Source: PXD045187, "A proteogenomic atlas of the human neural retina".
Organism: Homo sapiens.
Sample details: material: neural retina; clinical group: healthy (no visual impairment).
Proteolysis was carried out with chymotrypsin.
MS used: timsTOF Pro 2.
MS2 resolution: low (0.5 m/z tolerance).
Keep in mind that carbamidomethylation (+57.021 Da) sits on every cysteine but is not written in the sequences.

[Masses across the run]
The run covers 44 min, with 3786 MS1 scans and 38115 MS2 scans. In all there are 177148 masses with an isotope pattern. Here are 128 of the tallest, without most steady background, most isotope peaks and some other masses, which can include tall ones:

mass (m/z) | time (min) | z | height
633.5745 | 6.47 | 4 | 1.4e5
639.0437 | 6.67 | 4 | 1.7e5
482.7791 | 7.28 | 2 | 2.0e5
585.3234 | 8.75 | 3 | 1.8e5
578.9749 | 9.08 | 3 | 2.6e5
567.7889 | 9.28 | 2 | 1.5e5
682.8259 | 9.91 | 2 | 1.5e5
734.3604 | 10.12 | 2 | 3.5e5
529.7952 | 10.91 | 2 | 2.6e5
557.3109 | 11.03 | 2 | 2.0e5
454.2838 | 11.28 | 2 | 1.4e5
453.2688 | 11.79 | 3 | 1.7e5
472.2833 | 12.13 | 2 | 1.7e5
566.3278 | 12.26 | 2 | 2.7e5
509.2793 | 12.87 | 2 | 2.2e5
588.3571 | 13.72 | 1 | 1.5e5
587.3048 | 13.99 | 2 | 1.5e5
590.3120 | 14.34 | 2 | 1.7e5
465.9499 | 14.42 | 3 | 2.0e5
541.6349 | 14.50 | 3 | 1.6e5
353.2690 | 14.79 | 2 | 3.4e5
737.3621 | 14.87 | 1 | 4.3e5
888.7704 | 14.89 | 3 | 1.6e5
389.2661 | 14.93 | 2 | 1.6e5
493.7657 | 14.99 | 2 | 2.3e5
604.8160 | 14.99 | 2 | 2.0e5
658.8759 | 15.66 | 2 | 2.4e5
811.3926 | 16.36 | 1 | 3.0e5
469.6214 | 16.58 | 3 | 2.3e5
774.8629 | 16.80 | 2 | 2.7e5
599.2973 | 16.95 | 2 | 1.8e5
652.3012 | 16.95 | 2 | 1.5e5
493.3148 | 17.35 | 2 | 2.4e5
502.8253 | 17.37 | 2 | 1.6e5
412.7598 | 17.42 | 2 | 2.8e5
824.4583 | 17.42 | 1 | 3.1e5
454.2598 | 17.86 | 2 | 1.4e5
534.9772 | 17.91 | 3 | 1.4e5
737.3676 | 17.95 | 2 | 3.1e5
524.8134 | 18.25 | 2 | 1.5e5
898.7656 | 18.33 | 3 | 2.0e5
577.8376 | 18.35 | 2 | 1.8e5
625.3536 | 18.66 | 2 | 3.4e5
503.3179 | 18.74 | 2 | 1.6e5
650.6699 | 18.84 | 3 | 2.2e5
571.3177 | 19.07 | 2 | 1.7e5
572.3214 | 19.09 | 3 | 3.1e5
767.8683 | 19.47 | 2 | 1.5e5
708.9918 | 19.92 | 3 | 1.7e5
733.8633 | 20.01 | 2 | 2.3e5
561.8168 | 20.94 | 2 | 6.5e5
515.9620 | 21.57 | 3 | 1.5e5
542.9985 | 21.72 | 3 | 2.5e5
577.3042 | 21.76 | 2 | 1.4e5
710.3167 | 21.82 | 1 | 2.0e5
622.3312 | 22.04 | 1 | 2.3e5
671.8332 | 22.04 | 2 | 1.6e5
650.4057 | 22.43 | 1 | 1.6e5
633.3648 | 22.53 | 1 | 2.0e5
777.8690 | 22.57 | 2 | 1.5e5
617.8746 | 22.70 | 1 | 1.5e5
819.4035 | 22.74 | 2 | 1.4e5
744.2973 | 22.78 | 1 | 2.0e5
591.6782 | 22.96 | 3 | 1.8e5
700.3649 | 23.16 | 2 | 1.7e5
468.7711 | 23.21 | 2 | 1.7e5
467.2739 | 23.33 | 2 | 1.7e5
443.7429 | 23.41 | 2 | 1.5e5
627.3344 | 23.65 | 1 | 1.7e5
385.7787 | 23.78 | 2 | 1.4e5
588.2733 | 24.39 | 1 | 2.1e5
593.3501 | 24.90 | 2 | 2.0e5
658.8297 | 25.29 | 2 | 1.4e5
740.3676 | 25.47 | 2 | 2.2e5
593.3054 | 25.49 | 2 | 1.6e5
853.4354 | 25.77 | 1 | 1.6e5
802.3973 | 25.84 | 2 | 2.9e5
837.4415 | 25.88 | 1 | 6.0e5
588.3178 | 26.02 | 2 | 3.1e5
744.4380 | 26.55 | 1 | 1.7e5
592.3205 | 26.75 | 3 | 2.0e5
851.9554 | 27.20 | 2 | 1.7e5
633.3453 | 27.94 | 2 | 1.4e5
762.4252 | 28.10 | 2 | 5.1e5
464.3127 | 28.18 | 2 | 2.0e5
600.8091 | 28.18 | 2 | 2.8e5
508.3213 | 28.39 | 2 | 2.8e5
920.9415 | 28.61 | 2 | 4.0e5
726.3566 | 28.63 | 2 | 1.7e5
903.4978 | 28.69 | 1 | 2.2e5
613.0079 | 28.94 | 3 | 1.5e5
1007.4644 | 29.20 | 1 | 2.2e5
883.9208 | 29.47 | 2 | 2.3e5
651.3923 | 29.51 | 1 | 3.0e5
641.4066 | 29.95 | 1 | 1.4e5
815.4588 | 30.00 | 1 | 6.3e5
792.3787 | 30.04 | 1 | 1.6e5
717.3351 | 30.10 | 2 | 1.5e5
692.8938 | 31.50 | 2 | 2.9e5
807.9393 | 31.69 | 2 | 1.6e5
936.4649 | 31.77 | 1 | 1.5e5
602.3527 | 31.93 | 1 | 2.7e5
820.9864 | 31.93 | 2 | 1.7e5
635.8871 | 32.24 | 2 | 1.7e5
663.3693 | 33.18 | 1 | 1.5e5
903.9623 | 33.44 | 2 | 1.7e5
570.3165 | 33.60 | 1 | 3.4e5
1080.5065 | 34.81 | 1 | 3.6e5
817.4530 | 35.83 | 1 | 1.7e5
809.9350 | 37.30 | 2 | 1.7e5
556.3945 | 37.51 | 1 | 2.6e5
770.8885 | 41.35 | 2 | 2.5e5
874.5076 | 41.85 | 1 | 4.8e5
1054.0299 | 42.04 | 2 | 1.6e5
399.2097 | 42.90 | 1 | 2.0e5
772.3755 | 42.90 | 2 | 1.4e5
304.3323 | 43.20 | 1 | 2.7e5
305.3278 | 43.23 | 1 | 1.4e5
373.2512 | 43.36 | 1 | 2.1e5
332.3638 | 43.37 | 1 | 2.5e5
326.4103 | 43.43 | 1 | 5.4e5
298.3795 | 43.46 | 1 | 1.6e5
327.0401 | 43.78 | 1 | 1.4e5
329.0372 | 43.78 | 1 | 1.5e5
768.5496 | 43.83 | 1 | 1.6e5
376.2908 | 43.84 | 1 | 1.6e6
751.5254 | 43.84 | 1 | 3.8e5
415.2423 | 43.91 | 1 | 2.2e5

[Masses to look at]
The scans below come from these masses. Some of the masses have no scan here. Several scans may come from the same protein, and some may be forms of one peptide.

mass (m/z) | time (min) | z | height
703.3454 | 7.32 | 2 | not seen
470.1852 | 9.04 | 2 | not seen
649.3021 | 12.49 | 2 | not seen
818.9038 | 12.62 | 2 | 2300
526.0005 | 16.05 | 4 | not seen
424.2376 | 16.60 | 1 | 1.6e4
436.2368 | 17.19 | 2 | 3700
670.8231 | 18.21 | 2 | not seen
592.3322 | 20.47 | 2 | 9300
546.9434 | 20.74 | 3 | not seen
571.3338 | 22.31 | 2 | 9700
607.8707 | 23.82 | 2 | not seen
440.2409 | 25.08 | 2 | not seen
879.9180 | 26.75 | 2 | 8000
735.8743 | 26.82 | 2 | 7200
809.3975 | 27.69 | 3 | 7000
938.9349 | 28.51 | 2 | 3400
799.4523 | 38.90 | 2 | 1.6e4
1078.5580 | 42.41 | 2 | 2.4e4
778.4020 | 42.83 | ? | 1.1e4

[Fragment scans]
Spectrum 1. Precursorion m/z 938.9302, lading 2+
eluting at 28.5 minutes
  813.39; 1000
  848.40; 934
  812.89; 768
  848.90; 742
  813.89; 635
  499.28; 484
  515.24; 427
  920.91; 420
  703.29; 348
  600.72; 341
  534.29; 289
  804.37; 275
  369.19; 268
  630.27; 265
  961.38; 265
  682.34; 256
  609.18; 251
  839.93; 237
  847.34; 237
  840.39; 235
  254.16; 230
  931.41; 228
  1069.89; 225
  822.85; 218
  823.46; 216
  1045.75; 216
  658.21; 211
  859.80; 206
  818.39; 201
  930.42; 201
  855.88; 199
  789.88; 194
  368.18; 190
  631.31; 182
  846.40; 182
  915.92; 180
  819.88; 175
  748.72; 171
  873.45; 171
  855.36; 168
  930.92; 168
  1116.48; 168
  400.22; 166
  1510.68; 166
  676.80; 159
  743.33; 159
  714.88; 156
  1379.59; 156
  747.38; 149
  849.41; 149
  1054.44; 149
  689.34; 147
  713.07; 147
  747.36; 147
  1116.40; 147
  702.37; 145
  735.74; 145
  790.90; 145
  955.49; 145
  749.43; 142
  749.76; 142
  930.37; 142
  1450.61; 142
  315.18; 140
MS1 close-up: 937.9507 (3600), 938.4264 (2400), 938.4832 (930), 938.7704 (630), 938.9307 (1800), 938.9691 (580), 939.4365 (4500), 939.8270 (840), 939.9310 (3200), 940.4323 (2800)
Possible peptides: {"AAVEGAYENKTIDFDAY": "almost certain, 99%"}
Protein: Isoform LCRMP-1 of Dihydropyrimidinase-related protein 1 (CRMP1, Q14194-2)
Annotated peaks: 368.18 y3 | 400.22 a5 | 499.28 b6 | 515.24 y4 | 630.27 y5 | 743.33 y6 | 812.89 b15^2+ | 818.39 y14^2+ | 848.40 b16^2+ | 955.49 y8-NH3 | 1116.48 b11-H2O

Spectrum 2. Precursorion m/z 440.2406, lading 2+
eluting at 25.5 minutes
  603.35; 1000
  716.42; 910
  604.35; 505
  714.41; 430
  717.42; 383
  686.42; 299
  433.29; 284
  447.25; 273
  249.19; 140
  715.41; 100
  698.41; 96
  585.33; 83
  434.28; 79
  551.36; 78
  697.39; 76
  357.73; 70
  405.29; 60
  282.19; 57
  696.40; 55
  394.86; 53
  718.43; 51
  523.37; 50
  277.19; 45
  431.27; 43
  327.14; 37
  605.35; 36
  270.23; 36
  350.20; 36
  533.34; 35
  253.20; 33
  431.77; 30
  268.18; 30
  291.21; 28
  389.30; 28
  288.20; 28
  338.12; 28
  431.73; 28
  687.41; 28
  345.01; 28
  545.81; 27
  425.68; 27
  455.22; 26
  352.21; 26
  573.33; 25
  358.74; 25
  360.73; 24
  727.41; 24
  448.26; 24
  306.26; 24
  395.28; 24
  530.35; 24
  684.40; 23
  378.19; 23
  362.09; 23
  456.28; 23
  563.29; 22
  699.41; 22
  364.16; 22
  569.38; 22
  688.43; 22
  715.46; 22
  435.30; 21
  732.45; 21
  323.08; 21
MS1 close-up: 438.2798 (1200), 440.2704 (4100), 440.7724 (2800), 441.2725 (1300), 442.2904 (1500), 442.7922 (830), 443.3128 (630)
Possible peptides: {"YLRPPSF": "almost certain, 99%"}
Protein: Alpha-crystallin B chain (CRYAB, P02511)
Annotated peaks: 249.19 a2 | 253.20 y2 | 277.19 b2 | 350.20 y3 | 405.29 a3 | 433.29 b3 | 434.28 b3 M+1 | 447.25 y4 | 448.26 y4 M+1 | 530.35 b4 | 585.33 y5-H2O | 603.35 y5 | 604.35 y5 M+1 | 686.42 a6 | 696.40 b6-H2O | 697.39 b6-NH3 | 698.41 y6-H2O | 714.41 b6 | 715.41 b6 M+1 | 716.42 y6 | 717.42 y6 M+1

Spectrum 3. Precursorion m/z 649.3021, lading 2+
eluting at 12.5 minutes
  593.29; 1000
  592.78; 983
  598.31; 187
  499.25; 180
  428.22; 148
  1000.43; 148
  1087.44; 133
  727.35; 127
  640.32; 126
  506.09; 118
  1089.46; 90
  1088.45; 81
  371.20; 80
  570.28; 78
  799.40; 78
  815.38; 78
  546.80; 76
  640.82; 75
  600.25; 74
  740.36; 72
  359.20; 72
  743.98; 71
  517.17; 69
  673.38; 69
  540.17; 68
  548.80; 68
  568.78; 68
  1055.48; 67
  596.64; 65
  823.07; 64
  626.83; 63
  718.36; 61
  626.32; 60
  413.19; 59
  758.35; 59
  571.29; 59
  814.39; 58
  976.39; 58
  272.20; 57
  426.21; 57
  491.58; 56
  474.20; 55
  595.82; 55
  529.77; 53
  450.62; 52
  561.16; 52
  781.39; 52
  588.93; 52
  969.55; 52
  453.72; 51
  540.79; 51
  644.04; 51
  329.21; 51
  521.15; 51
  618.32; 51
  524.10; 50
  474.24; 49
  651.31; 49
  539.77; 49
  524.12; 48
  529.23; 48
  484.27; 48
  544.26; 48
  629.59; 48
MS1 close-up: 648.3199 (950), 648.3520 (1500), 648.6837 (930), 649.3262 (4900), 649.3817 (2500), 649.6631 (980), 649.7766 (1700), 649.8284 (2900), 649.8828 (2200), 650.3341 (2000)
Possible peptides: {"IPSGESEVAGGASH": "almost certain, 99%"}
Protein: Synemin (SYNM, O15061)
Annotated peaks: 371.20 y4 | 428.22 y5 | 484.27 b5 | 499.25 y6 | 544.26 y12^2+ | 571.29 b6 | 592.78 y13^2+ | 598.31 y7 | 640.32 precursor-H2O^2+ | 727.35 y8 | 781.39 b8-H2O | 799.40 b8 | 814.39 y9 | 1000.43 y11 | 1055.48 b12 | 1087.44 y12 | 1088.45 y12 M+1

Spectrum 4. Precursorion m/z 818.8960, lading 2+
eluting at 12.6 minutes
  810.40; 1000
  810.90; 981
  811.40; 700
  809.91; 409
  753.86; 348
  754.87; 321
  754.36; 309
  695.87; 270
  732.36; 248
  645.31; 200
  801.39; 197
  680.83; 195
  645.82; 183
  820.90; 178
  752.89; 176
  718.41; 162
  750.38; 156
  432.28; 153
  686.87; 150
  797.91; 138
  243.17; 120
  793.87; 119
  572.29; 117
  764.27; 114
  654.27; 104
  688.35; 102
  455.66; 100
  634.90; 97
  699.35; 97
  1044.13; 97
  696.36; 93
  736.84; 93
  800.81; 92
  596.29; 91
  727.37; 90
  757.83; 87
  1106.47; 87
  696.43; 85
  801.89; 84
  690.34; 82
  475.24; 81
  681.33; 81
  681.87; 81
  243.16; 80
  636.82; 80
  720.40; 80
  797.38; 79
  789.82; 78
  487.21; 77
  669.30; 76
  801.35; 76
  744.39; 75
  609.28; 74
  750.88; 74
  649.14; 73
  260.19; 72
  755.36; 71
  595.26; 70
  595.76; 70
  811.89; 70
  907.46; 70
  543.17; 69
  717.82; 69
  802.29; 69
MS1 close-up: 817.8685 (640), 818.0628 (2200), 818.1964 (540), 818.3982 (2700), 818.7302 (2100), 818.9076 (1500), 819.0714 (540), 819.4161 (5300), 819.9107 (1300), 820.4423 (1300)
Possible peptides: none found

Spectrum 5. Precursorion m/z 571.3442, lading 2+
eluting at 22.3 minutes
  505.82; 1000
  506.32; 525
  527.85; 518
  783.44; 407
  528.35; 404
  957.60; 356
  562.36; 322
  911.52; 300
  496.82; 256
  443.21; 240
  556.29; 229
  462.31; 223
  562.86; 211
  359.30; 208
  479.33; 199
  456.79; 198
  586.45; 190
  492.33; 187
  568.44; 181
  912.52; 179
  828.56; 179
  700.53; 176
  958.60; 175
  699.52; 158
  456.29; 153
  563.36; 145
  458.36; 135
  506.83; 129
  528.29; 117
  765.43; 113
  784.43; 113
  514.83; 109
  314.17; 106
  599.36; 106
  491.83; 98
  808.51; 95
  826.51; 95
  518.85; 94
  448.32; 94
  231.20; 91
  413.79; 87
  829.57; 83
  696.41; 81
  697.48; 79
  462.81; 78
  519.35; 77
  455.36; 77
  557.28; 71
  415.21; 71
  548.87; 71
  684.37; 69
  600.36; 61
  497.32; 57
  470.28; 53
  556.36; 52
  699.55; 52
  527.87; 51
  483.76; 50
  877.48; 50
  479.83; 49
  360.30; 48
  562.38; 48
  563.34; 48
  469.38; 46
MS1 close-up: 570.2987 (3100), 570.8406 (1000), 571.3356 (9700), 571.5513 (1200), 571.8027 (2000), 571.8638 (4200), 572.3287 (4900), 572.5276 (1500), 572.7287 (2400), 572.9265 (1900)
Possible peptides: {"SPEELKVKVL": "almost certain, 99%"}
Protein: Alpha-crystallin B chain (CRYAB, P02511)
Annotated peaks: 231.20 y2 | 314.17 b3 | 359.30 y3 | 360.30 y3 M+1 | 415.21 a4 | 443.21 b4 | 456.29 b8^2+ | 458.36 y4 | 470.28 y8-H2O^2+ | 479.33 y8^2+ | 505.82 b9^2+ | 527.85 y9^2+ | 556.29 b5 | 562.36 precursor-H2O^2+ | 586.45 y5 | 684.37 b6 | 699.52 y6 | 765.43 b7-H2O | 783.44 b7 | 784.43 b7 M+1 | 828.56 y7 | 829.57 y7 M+1 | 911.52 b8 | 912.52 b8 M+1 | 957.60 y8 | 958.60 y8 M+1

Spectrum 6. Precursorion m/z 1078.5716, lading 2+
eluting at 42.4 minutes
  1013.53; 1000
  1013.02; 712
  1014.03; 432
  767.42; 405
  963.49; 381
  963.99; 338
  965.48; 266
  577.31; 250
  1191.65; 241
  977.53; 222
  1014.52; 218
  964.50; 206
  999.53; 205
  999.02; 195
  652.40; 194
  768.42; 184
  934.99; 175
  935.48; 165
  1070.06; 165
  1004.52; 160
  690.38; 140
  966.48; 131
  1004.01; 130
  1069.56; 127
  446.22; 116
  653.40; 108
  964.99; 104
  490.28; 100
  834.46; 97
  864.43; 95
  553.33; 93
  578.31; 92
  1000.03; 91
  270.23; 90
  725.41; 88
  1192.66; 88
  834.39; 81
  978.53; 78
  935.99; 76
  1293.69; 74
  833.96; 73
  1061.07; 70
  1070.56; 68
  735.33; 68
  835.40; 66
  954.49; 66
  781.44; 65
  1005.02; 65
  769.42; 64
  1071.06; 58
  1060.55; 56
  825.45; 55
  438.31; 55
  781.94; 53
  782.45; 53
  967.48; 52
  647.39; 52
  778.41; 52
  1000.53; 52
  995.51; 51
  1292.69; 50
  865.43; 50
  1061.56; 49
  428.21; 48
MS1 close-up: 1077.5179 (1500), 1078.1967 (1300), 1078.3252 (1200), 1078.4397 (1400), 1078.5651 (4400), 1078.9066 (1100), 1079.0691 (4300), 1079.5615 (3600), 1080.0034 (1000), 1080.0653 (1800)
Possible peptides: {"RIPADVDPLTITSSLSSDGVL": "almost certain, 99%"}
Protein: Alpha-crystallin B chain (CRYAB, P02511)
Annotated peaks: 270.23 b2 | 438.31 b4 | 490.28 y5 | 553.33 b5 | 577.31 y6 | 578.31 y6 M+1 | 652.40 b6 | 653.40 b6 M+1 | 690.38 y7 | 767.42 b7 | 768.42 b7 M+1 | 833.96 b16^2+ | 864.43 y9 or b8 | 963.49 b19^2+ | 965.48 y10 | 966.48 y10 M+1 | 977.53 b9 | 978.53 b9 M+1 | 1013.53 b20^2+ | 1069.56 precursor-H2O^2+ | 1191.65 b11 | 1192.66 b11 M+1

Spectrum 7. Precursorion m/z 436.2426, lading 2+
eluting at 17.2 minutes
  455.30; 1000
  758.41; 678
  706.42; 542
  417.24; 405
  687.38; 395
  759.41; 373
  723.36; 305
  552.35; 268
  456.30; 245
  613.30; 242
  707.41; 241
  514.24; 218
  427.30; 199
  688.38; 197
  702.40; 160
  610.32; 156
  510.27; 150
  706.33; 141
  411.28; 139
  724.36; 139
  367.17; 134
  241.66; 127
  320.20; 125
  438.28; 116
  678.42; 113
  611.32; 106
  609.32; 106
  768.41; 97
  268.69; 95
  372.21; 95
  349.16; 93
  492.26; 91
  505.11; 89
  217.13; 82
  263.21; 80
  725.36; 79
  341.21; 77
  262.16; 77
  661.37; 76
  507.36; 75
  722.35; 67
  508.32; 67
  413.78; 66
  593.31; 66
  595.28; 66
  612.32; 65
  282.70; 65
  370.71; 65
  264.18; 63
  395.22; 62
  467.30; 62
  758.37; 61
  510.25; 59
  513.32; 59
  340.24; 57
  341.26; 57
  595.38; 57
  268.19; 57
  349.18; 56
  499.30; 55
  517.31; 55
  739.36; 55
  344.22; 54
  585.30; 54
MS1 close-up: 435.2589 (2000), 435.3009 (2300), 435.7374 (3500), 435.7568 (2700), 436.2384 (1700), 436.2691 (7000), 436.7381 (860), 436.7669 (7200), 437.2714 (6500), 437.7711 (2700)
Possible peptides: {"IARNPPGF": "highly likely, 95%"}
Protein: Serine/arginine-rich splicing factor 7 (SRSF7, Q16629)
Annotated peaks: 320.20 y3 | 341.21 b3 | 344.22 y6^2+ | 417.24 y4 | 438.28 b4-NH3 | 455.30 b4 | 456.30 b4 M+1 | 514.24 y5-NH3 | 552.35 b5 | 678.42 a7 | 687.38 y6 | 706.42 b7 | 707.41 b7 M+1 | 758.41 y7 | 759.41 y7 M+1

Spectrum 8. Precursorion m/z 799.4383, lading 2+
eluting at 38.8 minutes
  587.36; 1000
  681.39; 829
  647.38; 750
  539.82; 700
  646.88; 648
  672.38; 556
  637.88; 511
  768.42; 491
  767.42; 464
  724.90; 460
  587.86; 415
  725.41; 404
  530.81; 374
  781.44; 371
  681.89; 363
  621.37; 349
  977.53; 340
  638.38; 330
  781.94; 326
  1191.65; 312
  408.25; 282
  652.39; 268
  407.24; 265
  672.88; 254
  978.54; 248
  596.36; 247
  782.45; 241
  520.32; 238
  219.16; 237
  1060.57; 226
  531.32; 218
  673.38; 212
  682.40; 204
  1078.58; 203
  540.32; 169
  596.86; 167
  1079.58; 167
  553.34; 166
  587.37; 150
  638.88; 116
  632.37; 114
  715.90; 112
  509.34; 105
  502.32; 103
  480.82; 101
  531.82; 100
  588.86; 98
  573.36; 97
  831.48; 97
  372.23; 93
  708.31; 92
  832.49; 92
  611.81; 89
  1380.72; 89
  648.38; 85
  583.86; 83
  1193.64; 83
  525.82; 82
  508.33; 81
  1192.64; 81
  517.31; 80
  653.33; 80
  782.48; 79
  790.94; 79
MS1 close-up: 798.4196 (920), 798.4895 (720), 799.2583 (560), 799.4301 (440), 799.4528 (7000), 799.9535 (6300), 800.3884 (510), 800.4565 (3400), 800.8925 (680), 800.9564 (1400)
Compared with scan 6, the neutral mass is about 558.27 Da lighter. The peaks in common include that scan's b5, b6, b7, b9 and b11. Moved by the same mass: scan 6's y10 to 407.24 (y4 here).
Possible peptides: {"RIPADVDPLTITSSL": "almost certain, 99%"}
Protein: Alpha-crystallin B chain (CRYAB, P02511)
Annotated peaks: 219.16 y2 | 407.24 y4 | 502.32 y5-H2O | 520.32 y5 | 539.82 b10^2+ | 553.34 b5 | 596.36 b11^2+ | 621.37 y6 | 646.88 b12^2+ | 652.39 b6 | 653.33 b6 M+1 | 767.42 b7 | 831.48 y8 | 977.53 b9 | 978.54 b9 M+1 | 1060.57 b10-H2O | 1078.58 b10 | 1079.58 b10 M+1 | 1191.65 b11 | 1192.64 b11 M+1

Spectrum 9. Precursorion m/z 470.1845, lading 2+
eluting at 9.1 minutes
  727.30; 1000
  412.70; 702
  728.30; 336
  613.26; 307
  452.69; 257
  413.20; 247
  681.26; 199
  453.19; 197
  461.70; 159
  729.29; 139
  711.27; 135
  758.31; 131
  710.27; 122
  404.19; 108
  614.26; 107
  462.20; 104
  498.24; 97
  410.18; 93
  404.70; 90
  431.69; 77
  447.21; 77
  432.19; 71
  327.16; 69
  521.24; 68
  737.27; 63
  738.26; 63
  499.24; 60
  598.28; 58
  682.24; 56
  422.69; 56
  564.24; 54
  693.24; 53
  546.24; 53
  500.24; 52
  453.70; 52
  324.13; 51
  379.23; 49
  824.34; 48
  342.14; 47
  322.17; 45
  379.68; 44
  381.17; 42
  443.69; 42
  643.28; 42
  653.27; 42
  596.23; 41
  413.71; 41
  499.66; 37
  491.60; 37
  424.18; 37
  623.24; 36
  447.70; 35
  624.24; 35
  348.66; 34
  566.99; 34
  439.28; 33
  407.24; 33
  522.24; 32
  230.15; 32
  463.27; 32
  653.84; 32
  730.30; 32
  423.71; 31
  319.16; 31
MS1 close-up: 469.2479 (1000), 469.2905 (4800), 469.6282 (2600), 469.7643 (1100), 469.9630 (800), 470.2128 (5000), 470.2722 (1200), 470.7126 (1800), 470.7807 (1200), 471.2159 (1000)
Possible peptides: {"DPNDRCY": "almost certain, 99%"}
Protein: Serine/arginine-rich splicing factor 7 (SRSF7, Q16629)
Annotated peaks: 324.13 y2-H2O | 327.16 b3 | 342.14 y2 | 412.70 y6^2+ | 424.18 b4-H2O | 498.24 y3 | 596.23 y4-NH3 | 598.28 b5 | 613.26 y4 | 614.26 y4 M+1 | 710.27 y5-NH3 | 727.30 y5 | 728.30 y5 M+1 | 758.31 b6 | 824.34 y6

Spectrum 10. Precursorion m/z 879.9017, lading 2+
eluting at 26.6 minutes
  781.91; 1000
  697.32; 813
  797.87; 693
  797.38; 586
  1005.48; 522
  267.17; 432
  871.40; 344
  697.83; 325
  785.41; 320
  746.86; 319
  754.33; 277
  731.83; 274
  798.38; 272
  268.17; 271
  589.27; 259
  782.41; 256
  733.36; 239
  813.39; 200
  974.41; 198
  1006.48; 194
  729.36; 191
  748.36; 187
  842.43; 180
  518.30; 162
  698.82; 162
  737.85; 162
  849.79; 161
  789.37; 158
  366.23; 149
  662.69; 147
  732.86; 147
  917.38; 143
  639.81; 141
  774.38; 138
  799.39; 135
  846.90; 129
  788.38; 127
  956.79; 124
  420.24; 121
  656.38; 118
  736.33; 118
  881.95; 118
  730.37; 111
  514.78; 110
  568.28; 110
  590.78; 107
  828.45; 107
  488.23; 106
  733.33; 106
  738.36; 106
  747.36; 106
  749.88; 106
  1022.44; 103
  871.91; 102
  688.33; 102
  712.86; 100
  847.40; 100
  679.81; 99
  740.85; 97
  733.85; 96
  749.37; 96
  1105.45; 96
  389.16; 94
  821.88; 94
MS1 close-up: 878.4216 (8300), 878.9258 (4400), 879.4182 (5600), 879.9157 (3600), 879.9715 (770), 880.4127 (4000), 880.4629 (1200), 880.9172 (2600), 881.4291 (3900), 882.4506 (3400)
Possible peptides: {"GLVKEEEGYGESDVTF": "almost certain, 99%"}
Protein: Synemin (SYNM, O15061)
Annotated peaks: 267.17 y2 | 366.23 y3 | 568.28 y5 | 656.38 b6 | 697.32 y6 | 736.33 y7-H2O or y13-H2O^2+ | 746.86 b14^2+ | 754.33 y7 | 785.41 b7 | 797.38 b15^2+ | 842.43 b8 | 871.40 precursor-H2O^2+ | 917.38 y8 | 974.41 y9 | 1005.48 b9 | 1006.48 b9 M+1

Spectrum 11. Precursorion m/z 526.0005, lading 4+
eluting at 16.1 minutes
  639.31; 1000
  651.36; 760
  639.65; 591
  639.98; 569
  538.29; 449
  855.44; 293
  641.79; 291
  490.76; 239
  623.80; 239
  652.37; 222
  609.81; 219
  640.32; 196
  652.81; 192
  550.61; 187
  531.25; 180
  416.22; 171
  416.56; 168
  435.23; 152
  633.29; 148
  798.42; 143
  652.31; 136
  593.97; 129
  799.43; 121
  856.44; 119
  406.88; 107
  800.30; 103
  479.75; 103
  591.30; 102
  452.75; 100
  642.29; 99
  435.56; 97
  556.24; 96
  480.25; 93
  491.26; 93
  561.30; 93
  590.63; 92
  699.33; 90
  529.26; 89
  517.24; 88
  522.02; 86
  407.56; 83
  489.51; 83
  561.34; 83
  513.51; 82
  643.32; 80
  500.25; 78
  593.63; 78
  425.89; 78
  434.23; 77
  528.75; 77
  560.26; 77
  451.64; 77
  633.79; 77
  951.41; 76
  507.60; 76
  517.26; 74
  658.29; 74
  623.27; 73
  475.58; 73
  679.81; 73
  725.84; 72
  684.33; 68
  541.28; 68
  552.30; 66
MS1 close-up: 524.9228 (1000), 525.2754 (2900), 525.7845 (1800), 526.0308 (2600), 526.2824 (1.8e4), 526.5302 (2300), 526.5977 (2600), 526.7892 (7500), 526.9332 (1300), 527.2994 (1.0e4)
Possible peptides: {"GKHEERQDEHGFISREF": "almost certain, 99%"}
Protein: Alpha-crystallin B chain (CRYAB, P02511)
Annotated peaks: 435.23 b4-NH3 or b11^3+ | 490.76 b8^2+ | 538.29 y4 | 561.30 y9^2+ | 623.80 b10^2+ | 639.31 y15^3+ | 651.36 y5 | 725.84 b12^2+ | 798.42 y6 | 855.44 y7 | 856.44 y7 M+1

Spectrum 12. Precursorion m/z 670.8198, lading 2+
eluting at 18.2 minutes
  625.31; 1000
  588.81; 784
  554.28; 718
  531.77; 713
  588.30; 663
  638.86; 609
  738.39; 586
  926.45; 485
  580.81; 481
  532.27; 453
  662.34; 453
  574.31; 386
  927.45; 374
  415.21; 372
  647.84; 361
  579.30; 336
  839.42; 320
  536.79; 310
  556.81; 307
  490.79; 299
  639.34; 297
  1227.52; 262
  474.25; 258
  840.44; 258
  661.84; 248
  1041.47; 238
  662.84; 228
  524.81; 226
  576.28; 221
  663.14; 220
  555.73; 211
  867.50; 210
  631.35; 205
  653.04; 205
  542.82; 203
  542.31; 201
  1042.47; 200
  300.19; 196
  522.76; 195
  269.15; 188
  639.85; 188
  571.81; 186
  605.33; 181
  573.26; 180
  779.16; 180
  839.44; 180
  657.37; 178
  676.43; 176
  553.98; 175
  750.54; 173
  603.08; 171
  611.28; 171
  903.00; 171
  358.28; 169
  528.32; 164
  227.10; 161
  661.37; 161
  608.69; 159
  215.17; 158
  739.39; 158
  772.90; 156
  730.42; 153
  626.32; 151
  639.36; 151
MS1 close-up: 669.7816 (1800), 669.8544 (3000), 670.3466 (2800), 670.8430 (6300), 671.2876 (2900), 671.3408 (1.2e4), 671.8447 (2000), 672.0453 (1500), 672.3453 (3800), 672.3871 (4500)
Possible peptides: {"IGEDSTIARESY": "almost certain, 99%"}
Protein: Synemin (SYNM, O15061)
Annotated peaks: 269.15 y2 | 300.19 b3 | 415.21 b4 | 474.25 a5 | 536.79 b10^2+ | 554.28 y4 | 625.31 y5 | 626.32 y5 M+1 | 661.84 precursor-H2O^2+ | 738.39 y6 | 739.39 y6 M+1 | 839.42 y7 | 926.45 y8 | 1041.47 y9 | 1042.47 y9 M+1 | 1227.52 y11

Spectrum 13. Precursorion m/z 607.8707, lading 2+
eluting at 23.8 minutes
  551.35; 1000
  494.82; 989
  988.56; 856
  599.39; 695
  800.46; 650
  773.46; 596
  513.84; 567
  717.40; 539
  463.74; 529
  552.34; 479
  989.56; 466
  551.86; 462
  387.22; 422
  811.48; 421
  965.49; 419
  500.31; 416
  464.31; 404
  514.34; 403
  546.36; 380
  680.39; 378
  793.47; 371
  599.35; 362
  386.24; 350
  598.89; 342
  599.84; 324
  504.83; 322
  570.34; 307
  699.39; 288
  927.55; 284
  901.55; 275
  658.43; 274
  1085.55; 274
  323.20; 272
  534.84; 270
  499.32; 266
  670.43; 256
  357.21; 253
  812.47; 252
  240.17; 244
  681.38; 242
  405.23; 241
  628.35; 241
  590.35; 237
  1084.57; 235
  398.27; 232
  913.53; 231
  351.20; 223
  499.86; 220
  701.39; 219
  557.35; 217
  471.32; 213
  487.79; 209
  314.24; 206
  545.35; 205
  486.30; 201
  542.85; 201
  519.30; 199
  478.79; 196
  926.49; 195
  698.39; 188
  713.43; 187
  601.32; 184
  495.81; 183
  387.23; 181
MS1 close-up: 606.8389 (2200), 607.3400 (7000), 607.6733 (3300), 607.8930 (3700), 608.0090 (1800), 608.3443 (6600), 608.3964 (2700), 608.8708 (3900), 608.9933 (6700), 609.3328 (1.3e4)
Possible peptides: {"LLSKDIKEVGL": "almost certain, 99%"}
Protein: Synemin (SYNM, O15061)
Annotated peaks: 314.24 b3 | 387.22 y7^2+ | 494.82 y9^2+ | 545.35 y5 | 551.35 y10^2+ | 557.35 b5 | 598.89 precursor-H2O^2+ | 658.43 y6 | 670.43 b6 | 773.46 y7 | 901.55 y8 | 927.55 b8 | 988.56 y9 | 989.56 y9 M+1 | 1084.57 y10-NH3

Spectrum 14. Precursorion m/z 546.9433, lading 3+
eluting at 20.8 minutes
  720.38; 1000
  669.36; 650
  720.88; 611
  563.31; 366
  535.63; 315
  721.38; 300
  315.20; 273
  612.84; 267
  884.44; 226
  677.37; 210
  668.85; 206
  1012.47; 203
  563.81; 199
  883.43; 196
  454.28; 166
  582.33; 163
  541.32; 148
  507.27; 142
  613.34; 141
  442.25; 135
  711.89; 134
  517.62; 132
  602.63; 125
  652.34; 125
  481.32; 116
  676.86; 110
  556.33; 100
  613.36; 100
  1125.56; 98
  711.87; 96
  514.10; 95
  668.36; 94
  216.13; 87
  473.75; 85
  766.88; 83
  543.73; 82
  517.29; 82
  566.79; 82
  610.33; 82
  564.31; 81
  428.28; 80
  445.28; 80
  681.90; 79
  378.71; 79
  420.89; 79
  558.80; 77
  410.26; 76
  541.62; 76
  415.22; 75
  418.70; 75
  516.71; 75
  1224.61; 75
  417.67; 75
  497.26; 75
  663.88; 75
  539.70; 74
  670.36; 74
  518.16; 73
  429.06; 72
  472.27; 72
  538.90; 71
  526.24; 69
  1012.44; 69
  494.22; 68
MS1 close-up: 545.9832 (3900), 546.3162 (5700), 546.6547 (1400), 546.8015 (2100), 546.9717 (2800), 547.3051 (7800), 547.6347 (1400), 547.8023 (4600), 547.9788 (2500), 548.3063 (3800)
Possible peptides: {"AQSQVLEDVSQAARH": "almost certain, 99%"}
Protein: Synemin (SYNM, O15061)
Annotated peaks: 378.71 b7^2+ | 415.22 b4 | 442.25 y8^2+ | 454.28 y4 | 497.26 b5-NH3 | 541.32 precursor-H2O^3+ | 563.31 y10^2+ | 582.33 y5 | 610.33 b6-NH3 | 612.84 y11^2+ | 652.34 y6-NH3 | 669.36 y6 | 670.36 y6 M+1 | 676.86 y12^2+ | 720.38 y13^2+ | 883.43 y8 | 1012.47 y9 | 1125.56 y10 | 1224.61 y11

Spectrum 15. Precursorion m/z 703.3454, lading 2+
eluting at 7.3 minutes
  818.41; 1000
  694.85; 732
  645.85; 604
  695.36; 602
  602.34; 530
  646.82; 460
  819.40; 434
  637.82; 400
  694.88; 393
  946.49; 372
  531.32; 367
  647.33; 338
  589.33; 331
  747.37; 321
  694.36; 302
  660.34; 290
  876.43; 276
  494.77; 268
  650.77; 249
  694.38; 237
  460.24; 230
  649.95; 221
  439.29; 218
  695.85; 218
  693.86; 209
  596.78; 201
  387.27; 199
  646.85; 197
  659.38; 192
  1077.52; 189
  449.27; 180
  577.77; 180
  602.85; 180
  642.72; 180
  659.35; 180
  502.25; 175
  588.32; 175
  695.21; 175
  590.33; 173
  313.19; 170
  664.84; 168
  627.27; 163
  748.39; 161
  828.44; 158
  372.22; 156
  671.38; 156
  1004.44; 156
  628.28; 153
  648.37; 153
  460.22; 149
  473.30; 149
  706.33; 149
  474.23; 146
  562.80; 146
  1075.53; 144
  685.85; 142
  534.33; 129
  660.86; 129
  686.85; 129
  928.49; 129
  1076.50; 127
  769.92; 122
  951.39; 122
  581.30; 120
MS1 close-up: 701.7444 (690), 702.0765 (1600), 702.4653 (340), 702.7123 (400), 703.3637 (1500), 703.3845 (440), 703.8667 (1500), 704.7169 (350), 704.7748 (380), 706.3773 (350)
Possible peptides: {"DSKEKASEERNL": "almost certain, 99%"}
Protein: Synemin (SYNM, O15061)
Annotated peaks: 313.19 b3-H2O | 460.24 b4 | 531.32 y4 | 588.32 b5 | 602.34 y10^2+ | 637.82 b11^2+ | 645.85 y11^2+ | 659.38 b6 | 660.34 y5 | 694.36 precursor-H2O^2+ | 747.37 y6 | 748.39 y6 M+1 | 818.41 y7 | 819.40 y7 M+1 | 928.49 y8-H2O | 946.49 y8 | 1004.44 b9 | 1075.53 y9

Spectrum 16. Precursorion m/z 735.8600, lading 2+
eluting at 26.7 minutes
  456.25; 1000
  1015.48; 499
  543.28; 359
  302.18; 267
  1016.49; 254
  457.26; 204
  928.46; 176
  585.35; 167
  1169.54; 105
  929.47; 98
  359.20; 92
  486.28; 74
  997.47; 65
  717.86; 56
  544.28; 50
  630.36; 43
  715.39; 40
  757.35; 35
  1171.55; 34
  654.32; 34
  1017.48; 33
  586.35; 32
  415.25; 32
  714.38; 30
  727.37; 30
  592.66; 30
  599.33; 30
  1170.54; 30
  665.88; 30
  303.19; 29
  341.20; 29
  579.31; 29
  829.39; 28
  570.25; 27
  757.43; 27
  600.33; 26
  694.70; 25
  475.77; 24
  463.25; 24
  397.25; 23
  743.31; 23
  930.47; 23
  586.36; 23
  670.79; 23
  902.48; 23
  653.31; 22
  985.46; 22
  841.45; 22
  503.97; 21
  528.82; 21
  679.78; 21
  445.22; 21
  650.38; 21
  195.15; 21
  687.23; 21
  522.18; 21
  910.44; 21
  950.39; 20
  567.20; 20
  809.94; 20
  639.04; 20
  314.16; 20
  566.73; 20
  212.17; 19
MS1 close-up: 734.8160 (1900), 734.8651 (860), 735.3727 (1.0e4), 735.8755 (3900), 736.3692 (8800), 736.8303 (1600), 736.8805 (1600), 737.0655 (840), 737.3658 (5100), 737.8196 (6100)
Possible peptides: {"KVEEVEDVSPGPW": "almost certain, 99%"}
Protein: Synemin (SYNM, O15061)
Annotated peaks: 302.18 y2 | 341.20 y3-H2O | 359.20 y3 | 456.25 y4 | 457.26 y4 M+1 | 486.28 b4 | 543.28 y5 | 544.28 y5 M+1 | 585.35 b5 | 586.35 b5 M+1 | 714.38 b6 | 757.35 y7 | 829.39 b7 | 910.44 b8-H2O | 928.46 b8 | 929.47 b8 M+1 | 985.46 y9 | 997.47 b9-H2O | 1015.48 b9 | 1016.49 b9 M+1 | 1169.54 b11 | 1170.54 b11 M+1

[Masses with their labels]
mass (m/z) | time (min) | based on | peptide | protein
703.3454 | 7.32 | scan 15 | DSKEKASEERNL | SYNM
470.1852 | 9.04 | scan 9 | DPNDRCY | SRSF7
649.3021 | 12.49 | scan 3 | IPSGESEVAGGASH | SYNM
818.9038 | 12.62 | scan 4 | not assigned | -
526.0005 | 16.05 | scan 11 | GKHEERQDEHGFISREF | CRYAB
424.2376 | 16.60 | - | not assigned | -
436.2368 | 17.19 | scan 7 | IARNPPGF | SRSF7
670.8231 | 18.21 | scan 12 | IGEDSTIARESY | SYNM
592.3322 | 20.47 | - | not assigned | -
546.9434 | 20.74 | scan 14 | AQSQVLEDVSQAARH | SYNM
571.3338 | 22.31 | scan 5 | SPEELKVKVL | CRYAB
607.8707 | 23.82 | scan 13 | LLSKDIKEVGL | SYNM
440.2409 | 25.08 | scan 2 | YLRPPSF | CRYAB
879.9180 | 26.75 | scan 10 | GLVKEEEGYGESDVTF | SYNM
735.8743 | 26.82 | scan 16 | KVEEVEDVSPGPW | SYNM
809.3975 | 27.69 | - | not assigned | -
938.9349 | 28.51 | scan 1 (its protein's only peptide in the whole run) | AAVEGAYENKTIDFDAY | CRMP1 (rests on one peptide)
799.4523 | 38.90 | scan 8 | RIPADVDPLTITSSL | CRYAB
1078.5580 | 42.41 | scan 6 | RIPADVDPLTITSSLSSDGVL | CRYAB
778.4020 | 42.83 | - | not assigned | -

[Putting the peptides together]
- Scans 2, 5, 6, 8 and 11: 5 peptides of Alpha-crystallin B chain (CRYAB, P02511). These scans cover residues 48-54, 85-94, 102-118 and 123-143 of its 175 residues.
- Scans 3, 10, 12, 13, 14, 15 and 16: 7 peptides of Synemin (SYNM, O15061). These scans cover residues 461-472, 526-537, 707-717, 769-797, 1075-1088 and 1112-1126 of its 1565 residues.
- Scans 7 and 9: 2 peptides of Serine/arginine-rich splicing factor 7 (SRSF7, Q16629). These scans cover residues 42-49 and 101-107 of its 238 residues.